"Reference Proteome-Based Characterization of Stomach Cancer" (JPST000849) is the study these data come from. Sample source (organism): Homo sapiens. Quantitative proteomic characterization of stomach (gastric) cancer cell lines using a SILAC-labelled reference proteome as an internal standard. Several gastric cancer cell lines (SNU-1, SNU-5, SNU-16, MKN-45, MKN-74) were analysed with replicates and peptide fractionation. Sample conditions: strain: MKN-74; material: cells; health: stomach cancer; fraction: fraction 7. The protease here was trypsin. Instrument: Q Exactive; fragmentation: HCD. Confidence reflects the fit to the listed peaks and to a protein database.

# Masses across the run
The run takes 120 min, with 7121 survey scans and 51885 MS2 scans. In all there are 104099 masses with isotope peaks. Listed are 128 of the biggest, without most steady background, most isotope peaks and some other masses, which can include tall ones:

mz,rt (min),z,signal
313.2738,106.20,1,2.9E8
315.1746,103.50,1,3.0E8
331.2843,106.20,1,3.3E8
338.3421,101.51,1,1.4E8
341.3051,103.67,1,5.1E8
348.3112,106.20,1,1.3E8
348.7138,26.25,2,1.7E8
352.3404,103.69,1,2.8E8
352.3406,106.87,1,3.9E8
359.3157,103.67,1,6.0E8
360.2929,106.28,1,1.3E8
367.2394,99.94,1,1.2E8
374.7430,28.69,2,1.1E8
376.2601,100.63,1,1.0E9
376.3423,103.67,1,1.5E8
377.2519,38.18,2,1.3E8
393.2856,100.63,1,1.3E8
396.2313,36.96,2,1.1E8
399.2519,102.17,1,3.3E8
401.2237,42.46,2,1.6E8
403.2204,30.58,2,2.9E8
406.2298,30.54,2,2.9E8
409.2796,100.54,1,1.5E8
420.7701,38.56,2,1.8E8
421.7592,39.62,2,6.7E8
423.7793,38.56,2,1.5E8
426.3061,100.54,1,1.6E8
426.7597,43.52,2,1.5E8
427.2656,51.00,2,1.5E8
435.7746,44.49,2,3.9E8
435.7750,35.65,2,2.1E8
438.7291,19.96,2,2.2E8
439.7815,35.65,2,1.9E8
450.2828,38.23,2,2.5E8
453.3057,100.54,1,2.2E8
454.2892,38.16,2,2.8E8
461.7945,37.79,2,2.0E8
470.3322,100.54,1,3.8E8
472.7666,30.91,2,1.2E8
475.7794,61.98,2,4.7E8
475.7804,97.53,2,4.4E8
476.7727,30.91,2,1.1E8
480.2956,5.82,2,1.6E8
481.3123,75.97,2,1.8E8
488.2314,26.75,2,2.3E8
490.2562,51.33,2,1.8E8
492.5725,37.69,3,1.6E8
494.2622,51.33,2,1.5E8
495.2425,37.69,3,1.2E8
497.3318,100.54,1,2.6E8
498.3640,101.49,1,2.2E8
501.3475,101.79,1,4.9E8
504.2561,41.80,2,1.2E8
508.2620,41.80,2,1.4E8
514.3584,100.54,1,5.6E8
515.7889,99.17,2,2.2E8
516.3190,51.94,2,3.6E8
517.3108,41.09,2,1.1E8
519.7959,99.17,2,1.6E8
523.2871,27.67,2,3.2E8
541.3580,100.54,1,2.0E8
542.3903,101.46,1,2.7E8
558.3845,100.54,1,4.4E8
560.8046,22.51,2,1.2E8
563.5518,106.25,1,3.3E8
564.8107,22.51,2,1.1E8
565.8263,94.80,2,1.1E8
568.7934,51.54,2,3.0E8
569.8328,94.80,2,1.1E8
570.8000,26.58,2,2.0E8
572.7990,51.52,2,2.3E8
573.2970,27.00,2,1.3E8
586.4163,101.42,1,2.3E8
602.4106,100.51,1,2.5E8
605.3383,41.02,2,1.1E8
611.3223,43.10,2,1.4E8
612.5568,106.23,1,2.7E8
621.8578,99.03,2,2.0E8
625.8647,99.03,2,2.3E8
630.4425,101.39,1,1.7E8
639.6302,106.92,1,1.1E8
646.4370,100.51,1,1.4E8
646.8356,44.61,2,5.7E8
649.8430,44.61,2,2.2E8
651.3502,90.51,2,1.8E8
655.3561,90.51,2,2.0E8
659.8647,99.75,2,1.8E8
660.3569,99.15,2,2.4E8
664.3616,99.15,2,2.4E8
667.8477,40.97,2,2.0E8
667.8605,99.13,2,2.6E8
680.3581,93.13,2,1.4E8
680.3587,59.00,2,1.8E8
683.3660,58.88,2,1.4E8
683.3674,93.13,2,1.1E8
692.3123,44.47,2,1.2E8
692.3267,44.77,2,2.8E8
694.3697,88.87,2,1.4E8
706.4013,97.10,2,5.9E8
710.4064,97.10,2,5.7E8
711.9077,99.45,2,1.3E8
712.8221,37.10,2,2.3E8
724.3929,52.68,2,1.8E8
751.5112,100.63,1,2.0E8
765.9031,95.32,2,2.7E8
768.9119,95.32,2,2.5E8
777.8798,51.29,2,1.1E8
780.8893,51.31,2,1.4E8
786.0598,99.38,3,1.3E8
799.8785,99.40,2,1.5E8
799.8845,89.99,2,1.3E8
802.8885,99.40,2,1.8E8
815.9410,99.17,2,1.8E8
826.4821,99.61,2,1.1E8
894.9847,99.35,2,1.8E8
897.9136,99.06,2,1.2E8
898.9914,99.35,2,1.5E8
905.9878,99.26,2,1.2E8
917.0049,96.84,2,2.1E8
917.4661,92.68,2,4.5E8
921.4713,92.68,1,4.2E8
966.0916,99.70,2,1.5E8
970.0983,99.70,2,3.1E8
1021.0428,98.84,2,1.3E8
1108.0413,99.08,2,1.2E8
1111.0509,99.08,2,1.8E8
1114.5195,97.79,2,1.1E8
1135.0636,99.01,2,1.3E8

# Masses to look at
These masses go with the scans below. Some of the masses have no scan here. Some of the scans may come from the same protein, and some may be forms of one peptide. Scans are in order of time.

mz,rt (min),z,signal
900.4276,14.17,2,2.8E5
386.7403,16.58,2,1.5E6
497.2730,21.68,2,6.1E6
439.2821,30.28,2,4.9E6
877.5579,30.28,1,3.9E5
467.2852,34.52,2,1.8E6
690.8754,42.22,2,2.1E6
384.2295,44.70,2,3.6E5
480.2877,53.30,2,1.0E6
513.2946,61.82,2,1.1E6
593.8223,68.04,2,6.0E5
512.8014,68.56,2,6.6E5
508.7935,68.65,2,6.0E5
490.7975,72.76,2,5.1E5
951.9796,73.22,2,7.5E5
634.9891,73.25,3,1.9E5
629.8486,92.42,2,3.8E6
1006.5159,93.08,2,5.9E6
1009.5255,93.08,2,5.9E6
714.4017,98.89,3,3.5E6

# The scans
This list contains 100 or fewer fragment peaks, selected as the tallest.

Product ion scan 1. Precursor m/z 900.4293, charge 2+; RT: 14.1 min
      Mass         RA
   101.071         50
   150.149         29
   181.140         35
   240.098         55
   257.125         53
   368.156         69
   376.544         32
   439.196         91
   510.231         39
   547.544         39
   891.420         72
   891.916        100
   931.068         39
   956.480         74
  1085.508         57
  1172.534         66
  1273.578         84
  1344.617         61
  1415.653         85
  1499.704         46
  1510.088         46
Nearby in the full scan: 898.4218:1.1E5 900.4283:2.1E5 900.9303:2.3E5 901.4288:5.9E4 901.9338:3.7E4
Marked peaks:
181.140	y1
956.480	y9
1085.508	y10
1172.534	y11
1273.578	y12
1344.617	y13
1415.653	y14
257.125	b2
240.098	b2-NH3
368.156	b3-NH3
439.196	b4-NH3
510.231	b5-NH3
101.071	a1
891.420	prec-H2O^2+
891.916	prec-NH3^2+
Proposed sequence: QQQAATSESSQSEASVR[+6.0201] (99%)
Source protein: E3 ubiquitin-protein ligase HUWE1 (HUWE1, Q7Z6Z7)

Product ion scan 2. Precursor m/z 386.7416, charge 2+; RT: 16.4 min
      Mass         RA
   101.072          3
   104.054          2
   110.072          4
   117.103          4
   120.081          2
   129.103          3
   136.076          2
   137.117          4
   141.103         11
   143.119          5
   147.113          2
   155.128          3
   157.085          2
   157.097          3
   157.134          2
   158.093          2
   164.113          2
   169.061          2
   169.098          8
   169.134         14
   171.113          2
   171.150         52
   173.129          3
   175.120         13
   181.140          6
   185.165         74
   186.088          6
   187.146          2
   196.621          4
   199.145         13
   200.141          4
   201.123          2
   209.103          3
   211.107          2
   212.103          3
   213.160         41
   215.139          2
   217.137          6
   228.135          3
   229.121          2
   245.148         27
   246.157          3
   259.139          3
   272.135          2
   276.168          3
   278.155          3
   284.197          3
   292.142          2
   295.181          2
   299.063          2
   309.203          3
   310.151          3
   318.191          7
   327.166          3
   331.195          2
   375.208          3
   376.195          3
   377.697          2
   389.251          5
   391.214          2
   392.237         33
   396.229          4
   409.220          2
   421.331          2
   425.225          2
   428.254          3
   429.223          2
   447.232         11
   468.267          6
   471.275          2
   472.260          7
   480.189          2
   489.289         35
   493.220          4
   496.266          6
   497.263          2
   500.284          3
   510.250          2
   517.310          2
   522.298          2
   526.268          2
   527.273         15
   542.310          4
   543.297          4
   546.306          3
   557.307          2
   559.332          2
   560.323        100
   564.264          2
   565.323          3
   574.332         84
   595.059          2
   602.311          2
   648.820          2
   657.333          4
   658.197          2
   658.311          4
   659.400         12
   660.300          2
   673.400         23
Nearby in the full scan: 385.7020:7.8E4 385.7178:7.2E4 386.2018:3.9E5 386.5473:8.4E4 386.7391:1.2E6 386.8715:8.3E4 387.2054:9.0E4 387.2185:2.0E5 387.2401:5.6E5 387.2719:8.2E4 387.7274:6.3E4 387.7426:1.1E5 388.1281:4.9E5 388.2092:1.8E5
Marked peaks:
181.140	y1
295.181	y3
392.237	y4
196.621	y4^2+
489.289	y5
245.148	y5^2+
560.323	y6
659.400	y7
213.160	b2
284.197	b3
164.113	y1-NH3
278.155	y3-NH3
375.208	y4-NH3
472.260	y5-NH3
543.297	y6-NH3
517.310	b6-H2O
574.332	b7-H2O
185.165	a2
141.103	internal AP-CO
143.119	internal VA-CO
169.098	internal AP
171.113	internal VA
212.103	internal PGG
Proposed sequence: IVAPPGGR[+6.0201] (99%)
Source protein: Dihydropyrimidinase-related protein 2 (DPYSL2, Q16555) (or a close relative)

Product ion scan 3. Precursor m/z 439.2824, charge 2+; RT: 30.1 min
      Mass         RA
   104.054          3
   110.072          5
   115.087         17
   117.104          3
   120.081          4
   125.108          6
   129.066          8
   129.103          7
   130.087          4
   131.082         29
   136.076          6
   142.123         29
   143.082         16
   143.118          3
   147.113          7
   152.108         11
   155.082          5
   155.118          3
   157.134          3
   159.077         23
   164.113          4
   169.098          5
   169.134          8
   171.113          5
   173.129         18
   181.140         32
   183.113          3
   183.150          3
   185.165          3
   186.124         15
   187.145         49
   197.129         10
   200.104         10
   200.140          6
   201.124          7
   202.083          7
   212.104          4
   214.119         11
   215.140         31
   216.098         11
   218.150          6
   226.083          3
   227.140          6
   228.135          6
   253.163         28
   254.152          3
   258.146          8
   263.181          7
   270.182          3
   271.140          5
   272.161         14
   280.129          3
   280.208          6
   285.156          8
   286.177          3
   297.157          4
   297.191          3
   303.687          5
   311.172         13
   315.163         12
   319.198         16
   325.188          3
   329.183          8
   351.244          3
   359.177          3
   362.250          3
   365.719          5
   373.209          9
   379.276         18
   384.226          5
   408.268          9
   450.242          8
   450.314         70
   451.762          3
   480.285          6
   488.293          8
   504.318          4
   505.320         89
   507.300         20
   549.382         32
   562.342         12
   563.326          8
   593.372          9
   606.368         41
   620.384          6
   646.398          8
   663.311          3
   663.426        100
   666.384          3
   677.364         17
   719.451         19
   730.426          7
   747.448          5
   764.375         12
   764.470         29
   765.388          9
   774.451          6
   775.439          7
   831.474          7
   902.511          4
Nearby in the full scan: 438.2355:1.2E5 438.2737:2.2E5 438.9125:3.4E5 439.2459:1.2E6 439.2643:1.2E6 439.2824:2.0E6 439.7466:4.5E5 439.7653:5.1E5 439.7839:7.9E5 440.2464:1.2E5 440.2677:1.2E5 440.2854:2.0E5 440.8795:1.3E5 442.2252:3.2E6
Marked peaks:
181.140	y1
280.208	y2
379.276	y3
450.314	y4
549.382	y5
663.426	y6
764.470	y7
215.140	b2
329.183	b3
164.113	y1-NH3
263.181	y2-NH3
362.250	y3-NH3
646.398	y6-NH3
747.448	y7-NH3
197.129	b2-H2O
311.172	b3-H2O
187.145	a2
270.182	internal VAV
285.156	internal NVA
384.226	internal NVAV
Proposed sequence: LTNVAVVR[+6.0201] (99%)
Source protein: Ribosome maturation protein SBDS (SBDS, Q9Y3A5)

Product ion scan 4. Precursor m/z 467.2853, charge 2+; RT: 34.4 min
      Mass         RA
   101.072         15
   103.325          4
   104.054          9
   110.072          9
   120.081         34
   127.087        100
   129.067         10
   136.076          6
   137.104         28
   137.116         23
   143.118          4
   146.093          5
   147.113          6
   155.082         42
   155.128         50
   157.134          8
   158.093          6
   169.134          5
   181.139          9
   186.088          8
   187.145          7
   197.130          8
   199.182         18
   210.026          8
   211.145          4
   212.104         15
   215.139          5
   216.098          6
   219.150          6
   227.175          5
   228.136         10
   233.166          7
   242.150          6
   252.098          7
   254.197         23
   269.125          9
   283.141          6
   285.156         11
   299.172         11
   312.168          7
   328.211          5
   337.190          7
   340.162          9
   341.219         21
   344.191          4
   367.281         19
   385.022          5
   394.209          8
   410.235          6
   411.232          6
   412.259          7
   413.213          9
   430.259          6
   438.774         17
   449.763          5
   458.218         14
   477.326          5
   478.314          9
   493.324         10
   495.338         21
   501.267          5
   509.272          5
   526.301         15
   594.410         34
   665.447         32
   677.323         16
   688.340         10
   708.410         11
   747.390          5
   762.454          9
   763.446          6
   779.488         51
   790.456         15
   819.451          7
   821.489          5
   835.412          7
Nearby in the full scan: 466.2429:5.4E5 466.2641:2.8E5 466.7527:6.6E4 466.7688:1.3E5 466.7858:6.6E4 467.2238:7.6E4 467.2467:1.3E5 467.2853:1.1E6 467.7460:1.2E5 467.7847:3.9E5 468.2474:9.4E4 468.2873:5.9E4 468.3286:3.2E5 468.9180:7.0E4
Marked peaks:
155.128	y1
254.197	y2
367.281	y3
495.338	y4
594.410	y5
665.447	y6
779.488	y7
438.774	y8^2+
155.082	b2
269.125	b3
340.162	b4
137.116	y1-H2O
477.326	y4-H2O
478.314	y4-NH3
430.259	y8-NH3^2+
252.098	b3-NH3
127.087	a2
312.168	a4
158.093	internal NA-CO
186.088	internal NA
212.104	internal PN
228.136	internal VQ
242.150	internal QL
283.141	internal PNA
285.156	internal NAV
299.172	internal AVQ
341.219	internal VQL
412.259	internal AVQL
413.213	internal NAVQ
101.072	imm. Q
Proposed sequence: GPNAVQLVK[+8.0142] (99%)
Source protein: E3 ubiquitin-protein ligase HUWE1 (HUWE1, Q7Z6Z7)

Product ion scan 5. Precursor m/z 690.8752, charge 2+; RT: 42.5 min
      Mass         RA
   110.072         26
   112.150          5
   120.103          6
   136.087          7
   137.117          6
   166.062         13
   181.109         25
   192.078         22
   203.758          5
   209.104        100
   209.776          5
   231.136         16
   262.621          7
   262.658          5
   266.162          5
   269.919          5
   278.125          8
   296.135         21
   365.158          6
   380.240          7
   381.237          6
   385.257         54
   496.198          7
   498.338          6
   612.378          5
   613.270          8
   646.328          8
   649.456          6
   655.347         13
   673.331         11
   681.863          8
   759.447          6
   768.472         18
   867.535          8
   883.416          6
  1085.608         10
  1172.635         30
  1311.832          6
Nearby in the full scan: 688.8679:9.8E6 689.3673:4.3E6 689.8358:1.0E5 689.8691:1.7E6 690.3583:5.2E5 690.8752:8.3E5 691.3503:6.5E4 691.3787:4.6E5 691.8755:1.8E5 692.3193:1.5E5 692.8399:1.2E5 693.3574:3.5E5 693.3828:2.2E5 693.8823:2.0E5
Marked peaks:
385.257	y3
498.338	y4
612.378	y5
768.472	y7
867.535	y8
1085.608	y10
1172.635	y11
655.347	y12^2+
209.104	b2
296.135	b3
613.270	b6
883.416	b9
278.125	b3-H2O
365.158	b4-H2O
496.198	b5-H2O
181.109	a2
681.863	prec-H2O^2+
110.072	imm. H
Proposed sequence: AHSSMVGVNLPHK[+4.0251] (99%)
Source protein: Phosphoglycerate kinase 2 (PGK2, P07205)

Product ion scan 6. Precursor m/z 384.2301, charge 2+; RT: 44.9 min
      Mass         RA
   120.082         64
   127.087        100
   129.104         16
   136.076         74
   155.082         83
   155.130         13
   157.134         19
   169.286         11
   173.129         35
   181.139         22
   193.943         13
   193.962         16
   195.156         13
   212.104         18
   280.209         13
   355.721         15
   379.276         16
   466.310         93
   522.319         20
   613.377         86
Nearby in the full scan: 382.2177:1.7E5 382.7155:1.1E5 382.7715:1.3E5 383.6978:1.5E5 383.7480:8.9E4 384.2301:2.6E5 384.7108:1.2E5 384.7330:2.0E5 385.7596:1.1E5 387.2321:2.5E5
Marked peaks:
181.139	y1
280.209	y2
379.276	y3
466.310	y4
613.377	y5
355.721	y6^2+
155.082	b2
127.087	a2
120.082	imm. F
Proposed sequence: GPFSVVR[+6.0201] (99%)
Source protein: Peripheral plasma membrane protein CASK (CASK, O14936)

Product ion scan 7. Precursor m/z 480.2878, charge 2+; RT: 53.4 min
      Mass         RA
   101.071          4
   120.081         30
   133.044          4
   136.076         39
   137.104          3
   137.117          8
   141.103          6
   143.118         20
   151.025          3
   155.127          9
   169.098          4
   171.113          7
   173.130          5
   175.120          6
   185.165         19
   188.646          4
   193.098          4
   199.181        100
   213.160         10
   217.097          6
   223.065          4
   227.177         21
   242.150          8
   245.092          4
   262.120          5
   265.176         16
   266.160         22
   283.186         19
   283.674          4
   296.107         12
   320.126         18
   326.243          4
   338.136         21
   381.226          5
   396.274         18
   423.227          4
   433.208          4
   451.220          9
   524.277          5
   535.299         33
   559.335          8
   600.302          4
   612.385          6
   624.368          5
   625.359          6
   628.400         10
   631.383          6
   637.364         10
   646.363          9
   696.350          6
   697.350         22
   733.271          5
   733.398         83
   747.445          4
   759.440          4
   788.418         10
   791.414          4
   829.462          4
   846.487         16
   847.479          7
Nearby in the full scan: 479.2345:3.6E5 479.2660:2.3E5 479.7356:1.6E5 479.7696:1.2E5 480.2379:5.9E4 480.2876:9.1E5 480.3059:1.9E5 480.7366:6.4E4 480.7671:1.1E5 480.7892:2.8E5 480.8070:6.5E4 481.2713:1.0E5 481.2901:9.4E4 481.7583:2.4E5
Marked peaks:
155.127	y1
283.186	y2
396.274	y3
559.335	y4
646.363	y5
733.398	y6
846.487	y7
227.177	b2
137.117	y1-H2O
265.176	y2-H2O
266.160	y2-NH3
829.462	y7-NH3
788.418	b7-NH3
199.181	a2
242.150	internal LQ
320.126	internal SSY-H2O
338.136	internal SSY
451.220	internal LSSY
101.071	imm. Q
136.076	imm. Y
Proposed sequence: LLSSYLQK[+8.0142] (99%)
Source protein: Thymidylate kinase (DTYMK, P23919)

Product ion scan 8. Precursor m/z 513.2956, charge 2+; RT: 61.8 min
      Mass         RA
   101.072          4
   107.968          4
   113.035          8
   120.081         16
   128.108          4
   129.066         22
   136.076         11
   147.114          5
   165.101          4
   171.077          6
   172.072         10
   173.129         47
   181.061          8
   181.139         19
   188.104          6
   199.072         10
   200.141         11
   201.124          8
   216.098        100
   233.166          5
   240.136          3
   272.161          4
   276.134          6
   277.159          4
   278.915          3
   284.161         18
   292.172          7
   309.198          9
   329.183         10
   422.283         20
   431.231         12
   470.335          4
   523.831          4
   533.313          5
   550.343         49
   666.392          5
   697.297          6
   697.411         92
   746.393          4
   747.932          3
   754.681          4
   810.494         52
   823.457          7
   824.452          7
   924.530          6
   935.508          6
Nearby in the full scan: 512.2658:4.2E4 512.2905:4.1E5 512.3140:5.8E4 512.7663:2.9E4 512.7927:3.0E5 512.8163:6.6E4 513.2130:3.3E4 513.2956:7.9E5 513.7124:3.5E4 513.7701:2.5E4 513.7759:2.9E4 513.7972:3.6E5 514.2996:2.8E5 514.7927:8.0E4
Marked peaks:
181.139	y1
309.198	y2
422.283	y3
550.343	y4
697.411	y5
810.494	y6
924.530	y7
216.098	b2
329.183	b3
292.172	y2-NH3
533.313	y4-NH3
199.072	b2-NH3
188.104	a2
276.134	internal FQ
101.072	imm. Q
120.081	imm. F
Proposed sequence: TNIFQIQR[+6.0201] (99%)
Source protein: E3 ubiquitin-protein ligase HUWE1 (HUWE1, Q7Z6Z7)

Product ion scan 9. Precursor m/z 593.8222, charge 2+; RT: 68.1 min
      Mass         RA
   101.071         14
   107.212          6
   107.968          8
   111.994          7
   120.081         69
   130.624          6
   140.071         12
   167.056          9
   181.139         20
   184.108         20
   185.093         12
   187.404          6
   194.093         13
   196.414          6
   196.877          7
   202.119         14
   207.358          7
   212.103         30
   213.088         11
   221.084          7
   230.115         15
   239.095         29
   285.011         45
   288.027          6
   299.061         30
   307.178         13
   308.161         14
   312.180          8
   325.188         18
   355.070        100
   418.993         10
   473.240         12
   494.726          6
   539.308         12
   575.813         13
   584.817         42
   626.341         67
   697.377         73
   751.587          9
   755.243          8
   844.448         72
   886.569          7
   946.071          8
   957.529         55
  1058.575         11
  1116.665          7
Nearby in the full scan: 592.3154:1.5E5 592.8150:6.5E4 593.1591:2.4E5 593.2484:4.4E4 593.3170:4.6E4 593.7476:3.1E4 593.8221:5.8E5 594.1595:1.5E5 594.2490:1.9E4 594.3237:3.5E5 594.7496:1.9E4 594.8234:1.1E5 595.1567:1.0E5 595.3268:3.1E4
Marked peaks:
181.139	y1
312.180	y2
539.308	y4
626.341	y5
697.377	y6
844.448	y7
957.529	y8
1058.575	y9
230.115	b2
212.103	b2-H2O
213.088	b2-NH3
325.188	b3-H2O
473.240	b4-NH3
101.071	a1
202.119	a2
584.817	prec-H2O^2+
120.081	imm. F
Proposed sequence: QTLFASQVMR[+6.0201] (99%)
Source protein: Cytosolic purine 5'-nucleotidase (NT5C2, P49902)

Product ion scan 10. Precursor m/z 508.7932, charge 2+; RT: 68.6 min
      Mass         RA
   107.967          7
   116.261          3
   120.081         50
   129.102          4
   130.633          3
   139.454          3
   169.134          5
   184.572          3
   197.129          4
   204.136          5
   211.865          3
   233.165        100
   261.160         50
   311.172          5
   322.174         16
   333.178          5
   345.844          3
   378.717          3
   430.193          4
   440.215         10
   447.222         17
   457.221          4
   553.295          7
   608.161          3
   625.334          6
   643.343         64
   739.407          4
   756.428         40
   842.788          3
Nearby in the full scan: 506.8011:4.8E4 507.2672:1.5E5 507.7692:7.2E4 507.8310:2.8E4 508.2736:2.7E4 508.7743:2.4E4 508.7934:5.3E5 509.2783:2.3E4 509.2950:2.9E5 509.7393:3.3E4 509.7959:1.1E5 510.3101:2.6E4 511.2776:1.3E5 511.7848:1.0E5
Marked peaks:
204.136	y2
333.178	y3
447.222	y4
643.343	y6
322.174	y6^2+
756.428	y7
378.717	y7^2+
261.160	b2
129.102	y1-H2O
430.193	y4-NH3
625.334	y6-H2O
739.407	y7-NH3
233.165	a2
169.134	internal PV-CO
197.129	internal PV
311.172	internal PVN
440.215	internal PVNE
120.081	imm. F
Proposed sequence: FILPVNEGK (99%)
Source protein: Ribosome maturation protein SBDS (SBDS, Q9Y3A5)

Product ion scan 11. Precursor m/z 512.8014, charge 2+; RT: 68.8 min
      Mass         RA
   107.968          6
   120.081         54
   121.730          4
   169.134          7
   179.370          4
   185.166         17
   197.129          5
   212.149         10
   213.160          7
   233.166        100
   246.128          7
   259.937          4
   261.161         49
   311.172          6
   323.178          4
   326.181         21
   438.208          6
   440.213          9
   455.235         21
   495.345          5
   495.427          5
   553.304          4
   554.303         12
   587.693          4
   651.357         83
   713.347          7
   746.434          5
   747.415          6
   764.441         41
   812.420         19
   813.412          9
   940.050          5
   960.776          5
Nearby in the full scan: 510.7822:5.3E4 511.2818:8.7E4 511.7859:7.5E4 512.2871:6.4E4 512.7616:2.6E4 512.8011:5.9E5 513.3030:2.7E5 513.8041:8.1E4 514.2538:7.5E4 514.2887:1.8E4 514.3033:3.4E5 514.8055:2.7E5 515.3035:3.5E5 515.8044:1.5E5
Relative to scan 10, the neutral mass is about 8.02 Da heavier. The peaks in common include that scan's b2. Shifted by that mass, divided by the ion's charge: scan 10's y2 to 212.149, y4 to 455.235, y6 to 651.357, y6^2+ to 326.181, y7 to 764.441.
Marked peaks:
212.149	y2
455.235	y4
554.303	y5
651.357	y6
326.181	y6^2+
764.441	y7
261.161	b2
323.178	y3-H2O
438.208	y4-NH3
746.434	y7-H2O
747.415	y7-NH3
233.166	a2
169.134	internal PV-CO
197.129	internal PV
311.172	internal PVN
440.213	internal PVNE
120.081	imm. F
Proposed sequence: FILPVNEGK[+8.0142] (99%)
Source protein: Ribosome maturation protein SBDS (SBDS, Q9Y3A5)

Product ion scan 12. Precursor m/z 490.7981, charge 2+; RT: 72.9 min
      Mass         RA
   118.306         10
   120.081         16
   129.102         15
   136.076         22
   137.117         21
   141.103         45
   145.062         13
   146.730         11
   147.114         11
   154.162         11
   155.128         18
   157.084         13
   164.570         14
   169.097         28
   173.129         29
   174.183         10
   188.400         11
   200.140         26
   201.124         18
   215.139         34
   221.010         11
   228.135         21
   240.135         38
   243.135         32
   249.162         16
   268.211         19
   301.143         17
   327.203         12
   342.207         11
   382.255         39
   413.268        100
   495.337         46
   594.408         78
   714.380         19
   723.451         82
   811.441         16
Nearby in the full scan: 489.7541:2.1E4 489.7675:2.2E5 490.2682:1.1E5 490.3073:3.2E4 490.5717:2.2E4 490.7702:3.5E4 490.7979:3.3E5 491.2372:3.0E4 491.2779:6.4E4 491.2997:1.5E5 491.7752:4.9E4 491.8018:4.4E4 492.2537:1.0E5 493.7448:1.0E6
Marked peaks:
155.128	y1
268.211	y2
382.255	y3
495.337	y4
594.408	y5
723.451	y6
145.062	b2
137.117	y1-H2O
240.135	b3-H2O
327.203	internal VLN
Proposed sequence: GSLEVLNLK[+8.0142] (99%)
Source protein: Ribosome maturation protein SBDS (SBDS, Q9Y3A5)

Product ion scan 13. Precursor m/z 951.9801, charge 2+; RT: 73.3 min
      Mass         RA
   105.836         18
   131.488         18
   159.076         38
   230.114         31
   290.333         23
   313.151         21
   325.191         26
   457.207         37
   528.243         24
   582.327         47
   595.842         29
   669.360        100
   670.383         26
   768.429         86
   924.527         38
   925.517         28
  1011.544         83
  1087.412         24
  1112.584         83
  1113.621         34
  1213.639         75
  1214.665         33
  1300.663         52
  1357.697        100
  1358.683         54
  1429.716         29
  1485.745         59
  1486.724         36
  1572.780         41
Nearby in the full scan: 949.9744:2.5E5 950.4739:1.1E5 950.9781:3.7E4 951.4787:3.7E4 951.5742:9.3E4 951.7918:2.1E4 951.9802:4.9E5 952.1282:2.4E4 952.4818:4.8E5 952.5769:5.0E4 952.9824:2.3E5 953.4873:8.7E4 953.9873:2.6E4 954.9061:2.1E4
Marked peaks:
325.191	y3
582.327	y6
669.360	y7
768.429	y8
924.527	y10
1011.544	y11
1112.584	y12
1213.639	y13
1300.663	y14
1357.697	y15
1485.745	y17
1572.780	y18
159.076	b2
230.114	b3
313.151	b4-H2O
457.207	b6-H2O
528.243	b7-H2O
Proposed sequence: SAATSGAGSTTSGVVSGSLGSR[+6.0201] (99%)
Source protein: E3 ubiquitin-protein ligase HUWE1 (HUWE1, Q7Z6Z7)

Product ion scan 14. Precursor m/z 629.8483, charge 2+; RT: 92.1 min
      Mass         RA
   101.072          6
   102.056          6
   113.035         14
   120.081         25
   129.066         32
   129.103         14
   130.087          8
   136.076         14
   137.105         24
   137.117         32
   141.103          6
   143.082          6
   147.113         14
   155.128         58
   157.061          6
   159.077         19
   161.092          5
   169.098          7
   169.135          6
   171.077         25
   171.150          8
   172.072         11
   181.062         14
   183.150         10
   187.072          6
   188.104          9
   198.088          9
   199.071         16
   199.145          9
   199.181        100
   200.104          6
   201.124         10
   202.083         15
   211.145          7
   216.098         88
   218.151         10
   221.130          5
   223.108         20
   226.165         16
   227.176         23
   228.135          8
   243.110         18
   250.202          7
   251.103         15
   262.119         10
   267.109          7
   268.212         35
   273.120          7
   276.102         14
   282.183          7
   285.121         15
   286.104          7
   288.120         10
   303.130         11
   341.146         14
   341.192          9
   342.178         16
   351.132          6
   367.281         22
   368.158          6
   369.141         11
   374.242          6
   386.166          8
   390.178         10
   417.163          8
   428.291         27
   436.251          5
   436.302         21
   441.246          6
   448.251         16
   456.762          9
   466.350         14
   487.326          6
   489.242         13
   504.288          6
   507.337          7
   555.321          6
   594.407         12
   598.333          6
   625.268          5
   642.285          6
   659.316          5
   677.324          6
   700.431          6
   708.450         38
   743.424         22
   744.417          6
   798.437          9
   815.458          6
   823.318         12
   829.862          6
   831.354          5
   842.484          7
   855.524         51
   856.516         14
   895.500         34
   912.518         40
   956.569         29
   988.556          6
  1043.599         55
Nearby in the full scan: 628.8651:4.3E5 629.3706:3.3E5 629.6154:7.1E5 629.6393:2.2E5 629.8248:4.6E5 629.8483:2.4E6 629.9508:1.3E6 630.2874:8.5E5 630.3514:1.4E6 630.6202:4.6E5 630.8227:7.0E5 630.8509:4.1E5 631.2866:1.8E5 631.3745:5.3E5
Marked peaks:
155.128	y1
268.212	y2
367.281	y3
466.350	y4
594.407	y5
708.450	y6
855.524	y7
956.569	y8
1043.599	y9
216.098	b2
303.130	b3
137.117	y1-H2O
250.202	y2-H2O
198.088	b2-H2O
199.071	b2-NH3
285.121	b3-H2O
286.104	b3-NH3
386.166	b4-H2O
188.104	a2
342.178	internal NQV
390.178	internal FNQ
441.246	internal NQVV
101.072	imm. Q
120.081	imm. F
Proposed sequence: TNSTFNQVVLK[+8.0142] (99%)
Source protein: Large ribosomal subunit protein eL18 (RPL18, Q07020)

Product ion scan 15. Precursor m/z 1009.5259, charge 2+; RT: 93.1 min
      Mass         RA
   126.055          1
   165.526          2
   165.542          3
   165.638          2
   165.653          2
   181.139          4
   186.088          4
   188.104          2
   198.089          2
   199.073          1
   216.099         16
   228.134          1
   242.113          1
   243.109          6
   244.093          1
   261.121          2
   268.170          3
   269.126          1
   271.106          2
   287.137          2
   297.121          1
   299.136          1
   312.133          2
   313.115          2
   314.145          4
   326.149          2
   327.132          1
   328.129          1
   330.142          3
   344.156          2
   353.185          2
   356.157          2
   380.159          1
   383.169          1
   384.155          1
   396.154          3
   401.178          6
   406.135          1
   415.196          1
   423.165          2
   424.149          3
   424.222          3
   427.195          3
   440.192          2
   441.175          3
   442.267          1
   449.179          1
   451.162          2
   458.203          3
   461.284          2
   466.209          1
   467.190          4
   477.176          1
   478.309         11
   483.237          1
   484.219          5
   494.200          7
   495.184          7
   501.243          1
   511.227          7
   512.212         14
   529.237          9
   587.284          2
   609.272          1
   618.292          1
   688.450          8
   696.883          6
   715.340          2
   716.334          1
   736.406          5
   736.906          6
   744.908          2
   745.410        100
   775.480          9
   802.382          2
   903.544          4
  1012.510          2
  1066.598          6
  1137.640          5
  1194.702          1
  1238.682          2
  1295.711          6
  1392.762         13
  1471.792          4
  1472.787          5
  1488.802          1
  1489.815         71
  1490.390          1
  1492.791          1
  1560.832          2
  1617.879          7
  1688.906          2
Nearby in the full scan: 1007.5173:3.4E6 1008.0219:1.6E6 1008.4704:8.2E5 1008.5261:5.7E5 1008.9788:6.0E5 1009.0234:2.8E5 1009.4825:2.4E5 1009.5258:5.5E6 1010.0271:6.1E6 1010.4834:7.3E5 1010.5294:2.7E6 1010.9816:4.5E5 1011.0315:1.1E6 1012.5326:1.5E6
Marked peaks:
181.139	y1
268.170	y2
478.309	y4
688.450	y6
775.480	y7
903.544	y8
1066.598	y9
1137.640	y10
1238.682	y11
1295.711	y12
1392.762	y13
696.883	y13^2+
1489.815	y14
745.410	y14^2+
1617.879	y16
1688.906	y17
216.099	b2
330.142	b3
401.178	b4
458.203	b5
529.237	b6
461.284	y4-NH3
1471.792	y14-H2O
1472.787	y14-NH3
736.406	y14-H2O^2+
736.906	y14-NH3^2+
198.089	b2-H2O
199.073	b2-NH3
312.133	b3-H2O
313.115	b3-NH3
383.169	b4-H2O
384.155	b4-NH3
440.192	b5-H2O
441.175	b5-NH3
511.227	b6-H2O
512.212	b6-NH3
609.272	b7-NH3
188.104	a2
501.243	a6
186.088	internal NA
243.109	internal NAG
269.126	internal TNA-H2O
287.137	internal TNA
314.145	internal NAGA
344.156	internal TNAG
353.185	internal PPGT
424.222	internal PPGTA
587.284	internal PPGTAY
618.292	internal PGTAYQ
Proposed sequence: NTNAGAPPGTAYQSPLPLSR[+6.0201] (99%)
Source protein: 2-oxoglutarate dehydrogenase complex component E1 (OGDH, Q02218)

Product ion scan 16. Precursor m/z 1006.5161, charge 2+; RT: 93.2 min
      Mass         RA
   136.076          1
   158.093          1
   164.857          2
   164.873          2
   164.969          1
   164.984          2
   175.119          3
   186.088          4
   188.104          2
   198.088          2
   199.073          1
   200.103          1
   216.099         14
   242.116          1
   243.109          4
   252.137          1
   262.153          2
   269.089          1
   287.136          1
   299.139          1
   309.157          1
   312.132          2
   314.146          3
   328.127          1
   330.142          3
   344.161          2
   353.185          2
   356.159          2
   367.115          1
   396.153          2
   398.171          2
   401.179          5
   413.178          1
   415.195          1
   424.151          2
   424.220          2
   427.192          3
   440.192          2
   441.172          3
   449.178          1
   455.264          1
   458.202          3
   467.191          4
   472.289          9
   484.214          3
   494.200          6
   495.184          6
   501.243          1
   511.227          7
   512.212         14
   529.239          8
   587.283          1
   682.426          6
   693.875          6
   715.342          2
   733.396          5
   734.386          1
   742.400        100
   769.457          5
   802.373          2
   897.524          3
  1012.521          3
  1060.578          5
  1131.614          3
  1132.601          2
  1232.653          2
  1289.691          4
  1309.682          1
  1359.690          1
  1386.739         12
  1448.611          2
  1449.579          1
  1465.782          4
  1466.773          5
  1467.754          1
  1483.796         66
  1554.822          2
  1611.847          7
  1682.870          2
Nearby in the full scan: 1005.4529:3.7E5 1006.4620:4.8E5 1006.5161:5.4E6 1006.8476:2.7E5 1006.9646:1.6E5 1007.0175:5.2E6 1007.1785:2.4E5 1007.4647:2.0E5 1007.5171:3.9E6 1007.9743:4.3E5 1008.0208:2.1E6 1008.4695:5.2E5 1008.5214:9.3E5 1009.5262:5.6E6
Against scan 15, this peptide measures about 6.02 Da lighter. Shared peaks include that scan's b2, b3, b4, b5 and b6. Moved by the same mass: scan 15's y1 to 175.119, y2 to 262.153, y4 to 472.289, y6 to 682.426, y7 to 769.457.
Marked peaks:
175.119	y1
262.153	y2
472.289	y4
682.426	y6
769.457	y7
897.524	y8
1060.578	y9
1131.614	y10
1232.653	y11
1289.691	y12
1386.739	y13
693.875	y13^2+
1483.796	y14
742.400	y14^2+
1554.822	y15
1611.847	y16
1682.870	y17
216.099	b2
330.142	b3
401.179	b4
458.202	b5
529.239	b6
158.093	y1-NH3
455.264	y4-NH3
1465.782	y14-H2O
1466.773	y14-NH3
733.396	y14-H2O^2+
198.088	b2-H2O
199.073	b2-NH3
312.132	b3-H2O
440.192	b5-H2O
441.172	b5-NH3
511.227	b6-H2O
512.212	b6-NH3
188.104	a2
501.243	a6
186.088	internal NA
200.103	internal AGA
243.109	internal NAG
252.137	internal PPG
287.136	internal TNA
314.146	internal NAGA
353.185	internal PPGT
424.220	internal PPGTA
587.283	internal PPGTAY
136.076	imm. Y
Proposed sequence: NTNAGAPPGTAYQSPLPLSR (99%)
Source protein: 2-oxoglutarate dehydrogenase complex component E1 (OGDH, Q02218)

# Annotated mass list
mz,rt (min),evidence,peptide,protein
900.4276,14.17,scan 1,QQQAATSESSQSEASVR[+6.0201],HUWE1
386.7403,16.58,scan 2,IVAPPGGR[+6.0201],DPYSL2 (or a close relative)
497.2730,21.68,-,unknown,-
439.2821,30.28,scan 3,LTNVAVVR[+6.0201],SBDS
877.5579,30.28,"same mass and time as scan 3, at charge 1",LTNVAVVR[+6.0201],SBDS
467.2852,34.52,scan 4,GPNAVQLVK[+8.0142],HUWE1
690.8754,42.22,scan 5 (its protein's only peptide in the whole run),AHSSMVGVNLPHK[+4.0251],PGK2 (rests on one peptide)
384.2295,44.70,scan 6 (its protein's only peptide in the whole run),GPFSVVR[+6.0201],CASK (rests on one peptide)
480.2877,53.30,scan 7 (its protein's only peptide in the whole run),LLSSYLQK[+8.0142],DTYMK (rests on one peptide)
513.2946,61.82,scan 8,TNIFQIQR[+6.0201],HUWE1
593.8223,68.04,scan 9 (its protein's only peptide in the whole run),QTLFASQVMR[+6.0201],NT5C2 (rests on one peptide)
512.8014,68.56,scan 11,FILPVNEGK[+8.0142],SBDS
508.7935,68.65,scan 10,FILPVNEGK,SBDS
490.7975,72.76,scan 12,GSLEVLNLK[+8.0142],SBDS
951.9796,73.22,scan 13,SAATSGAGSTTSGVVSGSLGSR[+6.0201],HUWE1
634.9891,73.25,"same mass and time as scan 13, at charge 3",SAATSGAGSTTSGVVSGSLGSR[+6.0201],HUWE1
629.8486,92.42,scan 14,TNSTFNQVVLK[+8.0142],RPL18
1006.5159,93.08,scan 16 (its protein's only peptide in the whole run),NTNAGAPPGTAYQSPLPLSR,OGDH (rests on one peptide)
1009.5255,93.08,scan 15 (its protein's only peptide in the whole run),NTNAGAPPGTAYQSPLPLSR[+6.0201],OGDH (rests on one peptide)
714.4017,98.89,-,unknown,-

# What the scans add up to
- Scans 1, 4, 8 and 13: 4 peptides of E3 ubiquitin-protein ligase HUWE1 (HUWE1, Q7Z6Z7). These scans cover residues 1844-1865, 1918-1926, 3298-3305 and 3788-3804 of its 4374 residues.
- Scans 3, 10, 11 and 12: 3 peptides of Ribosome maturation protein SBDS (SBDS, Q9Y3A5). These scans cover residues 12-19, 176-184 and 232-240 of its 250 residues.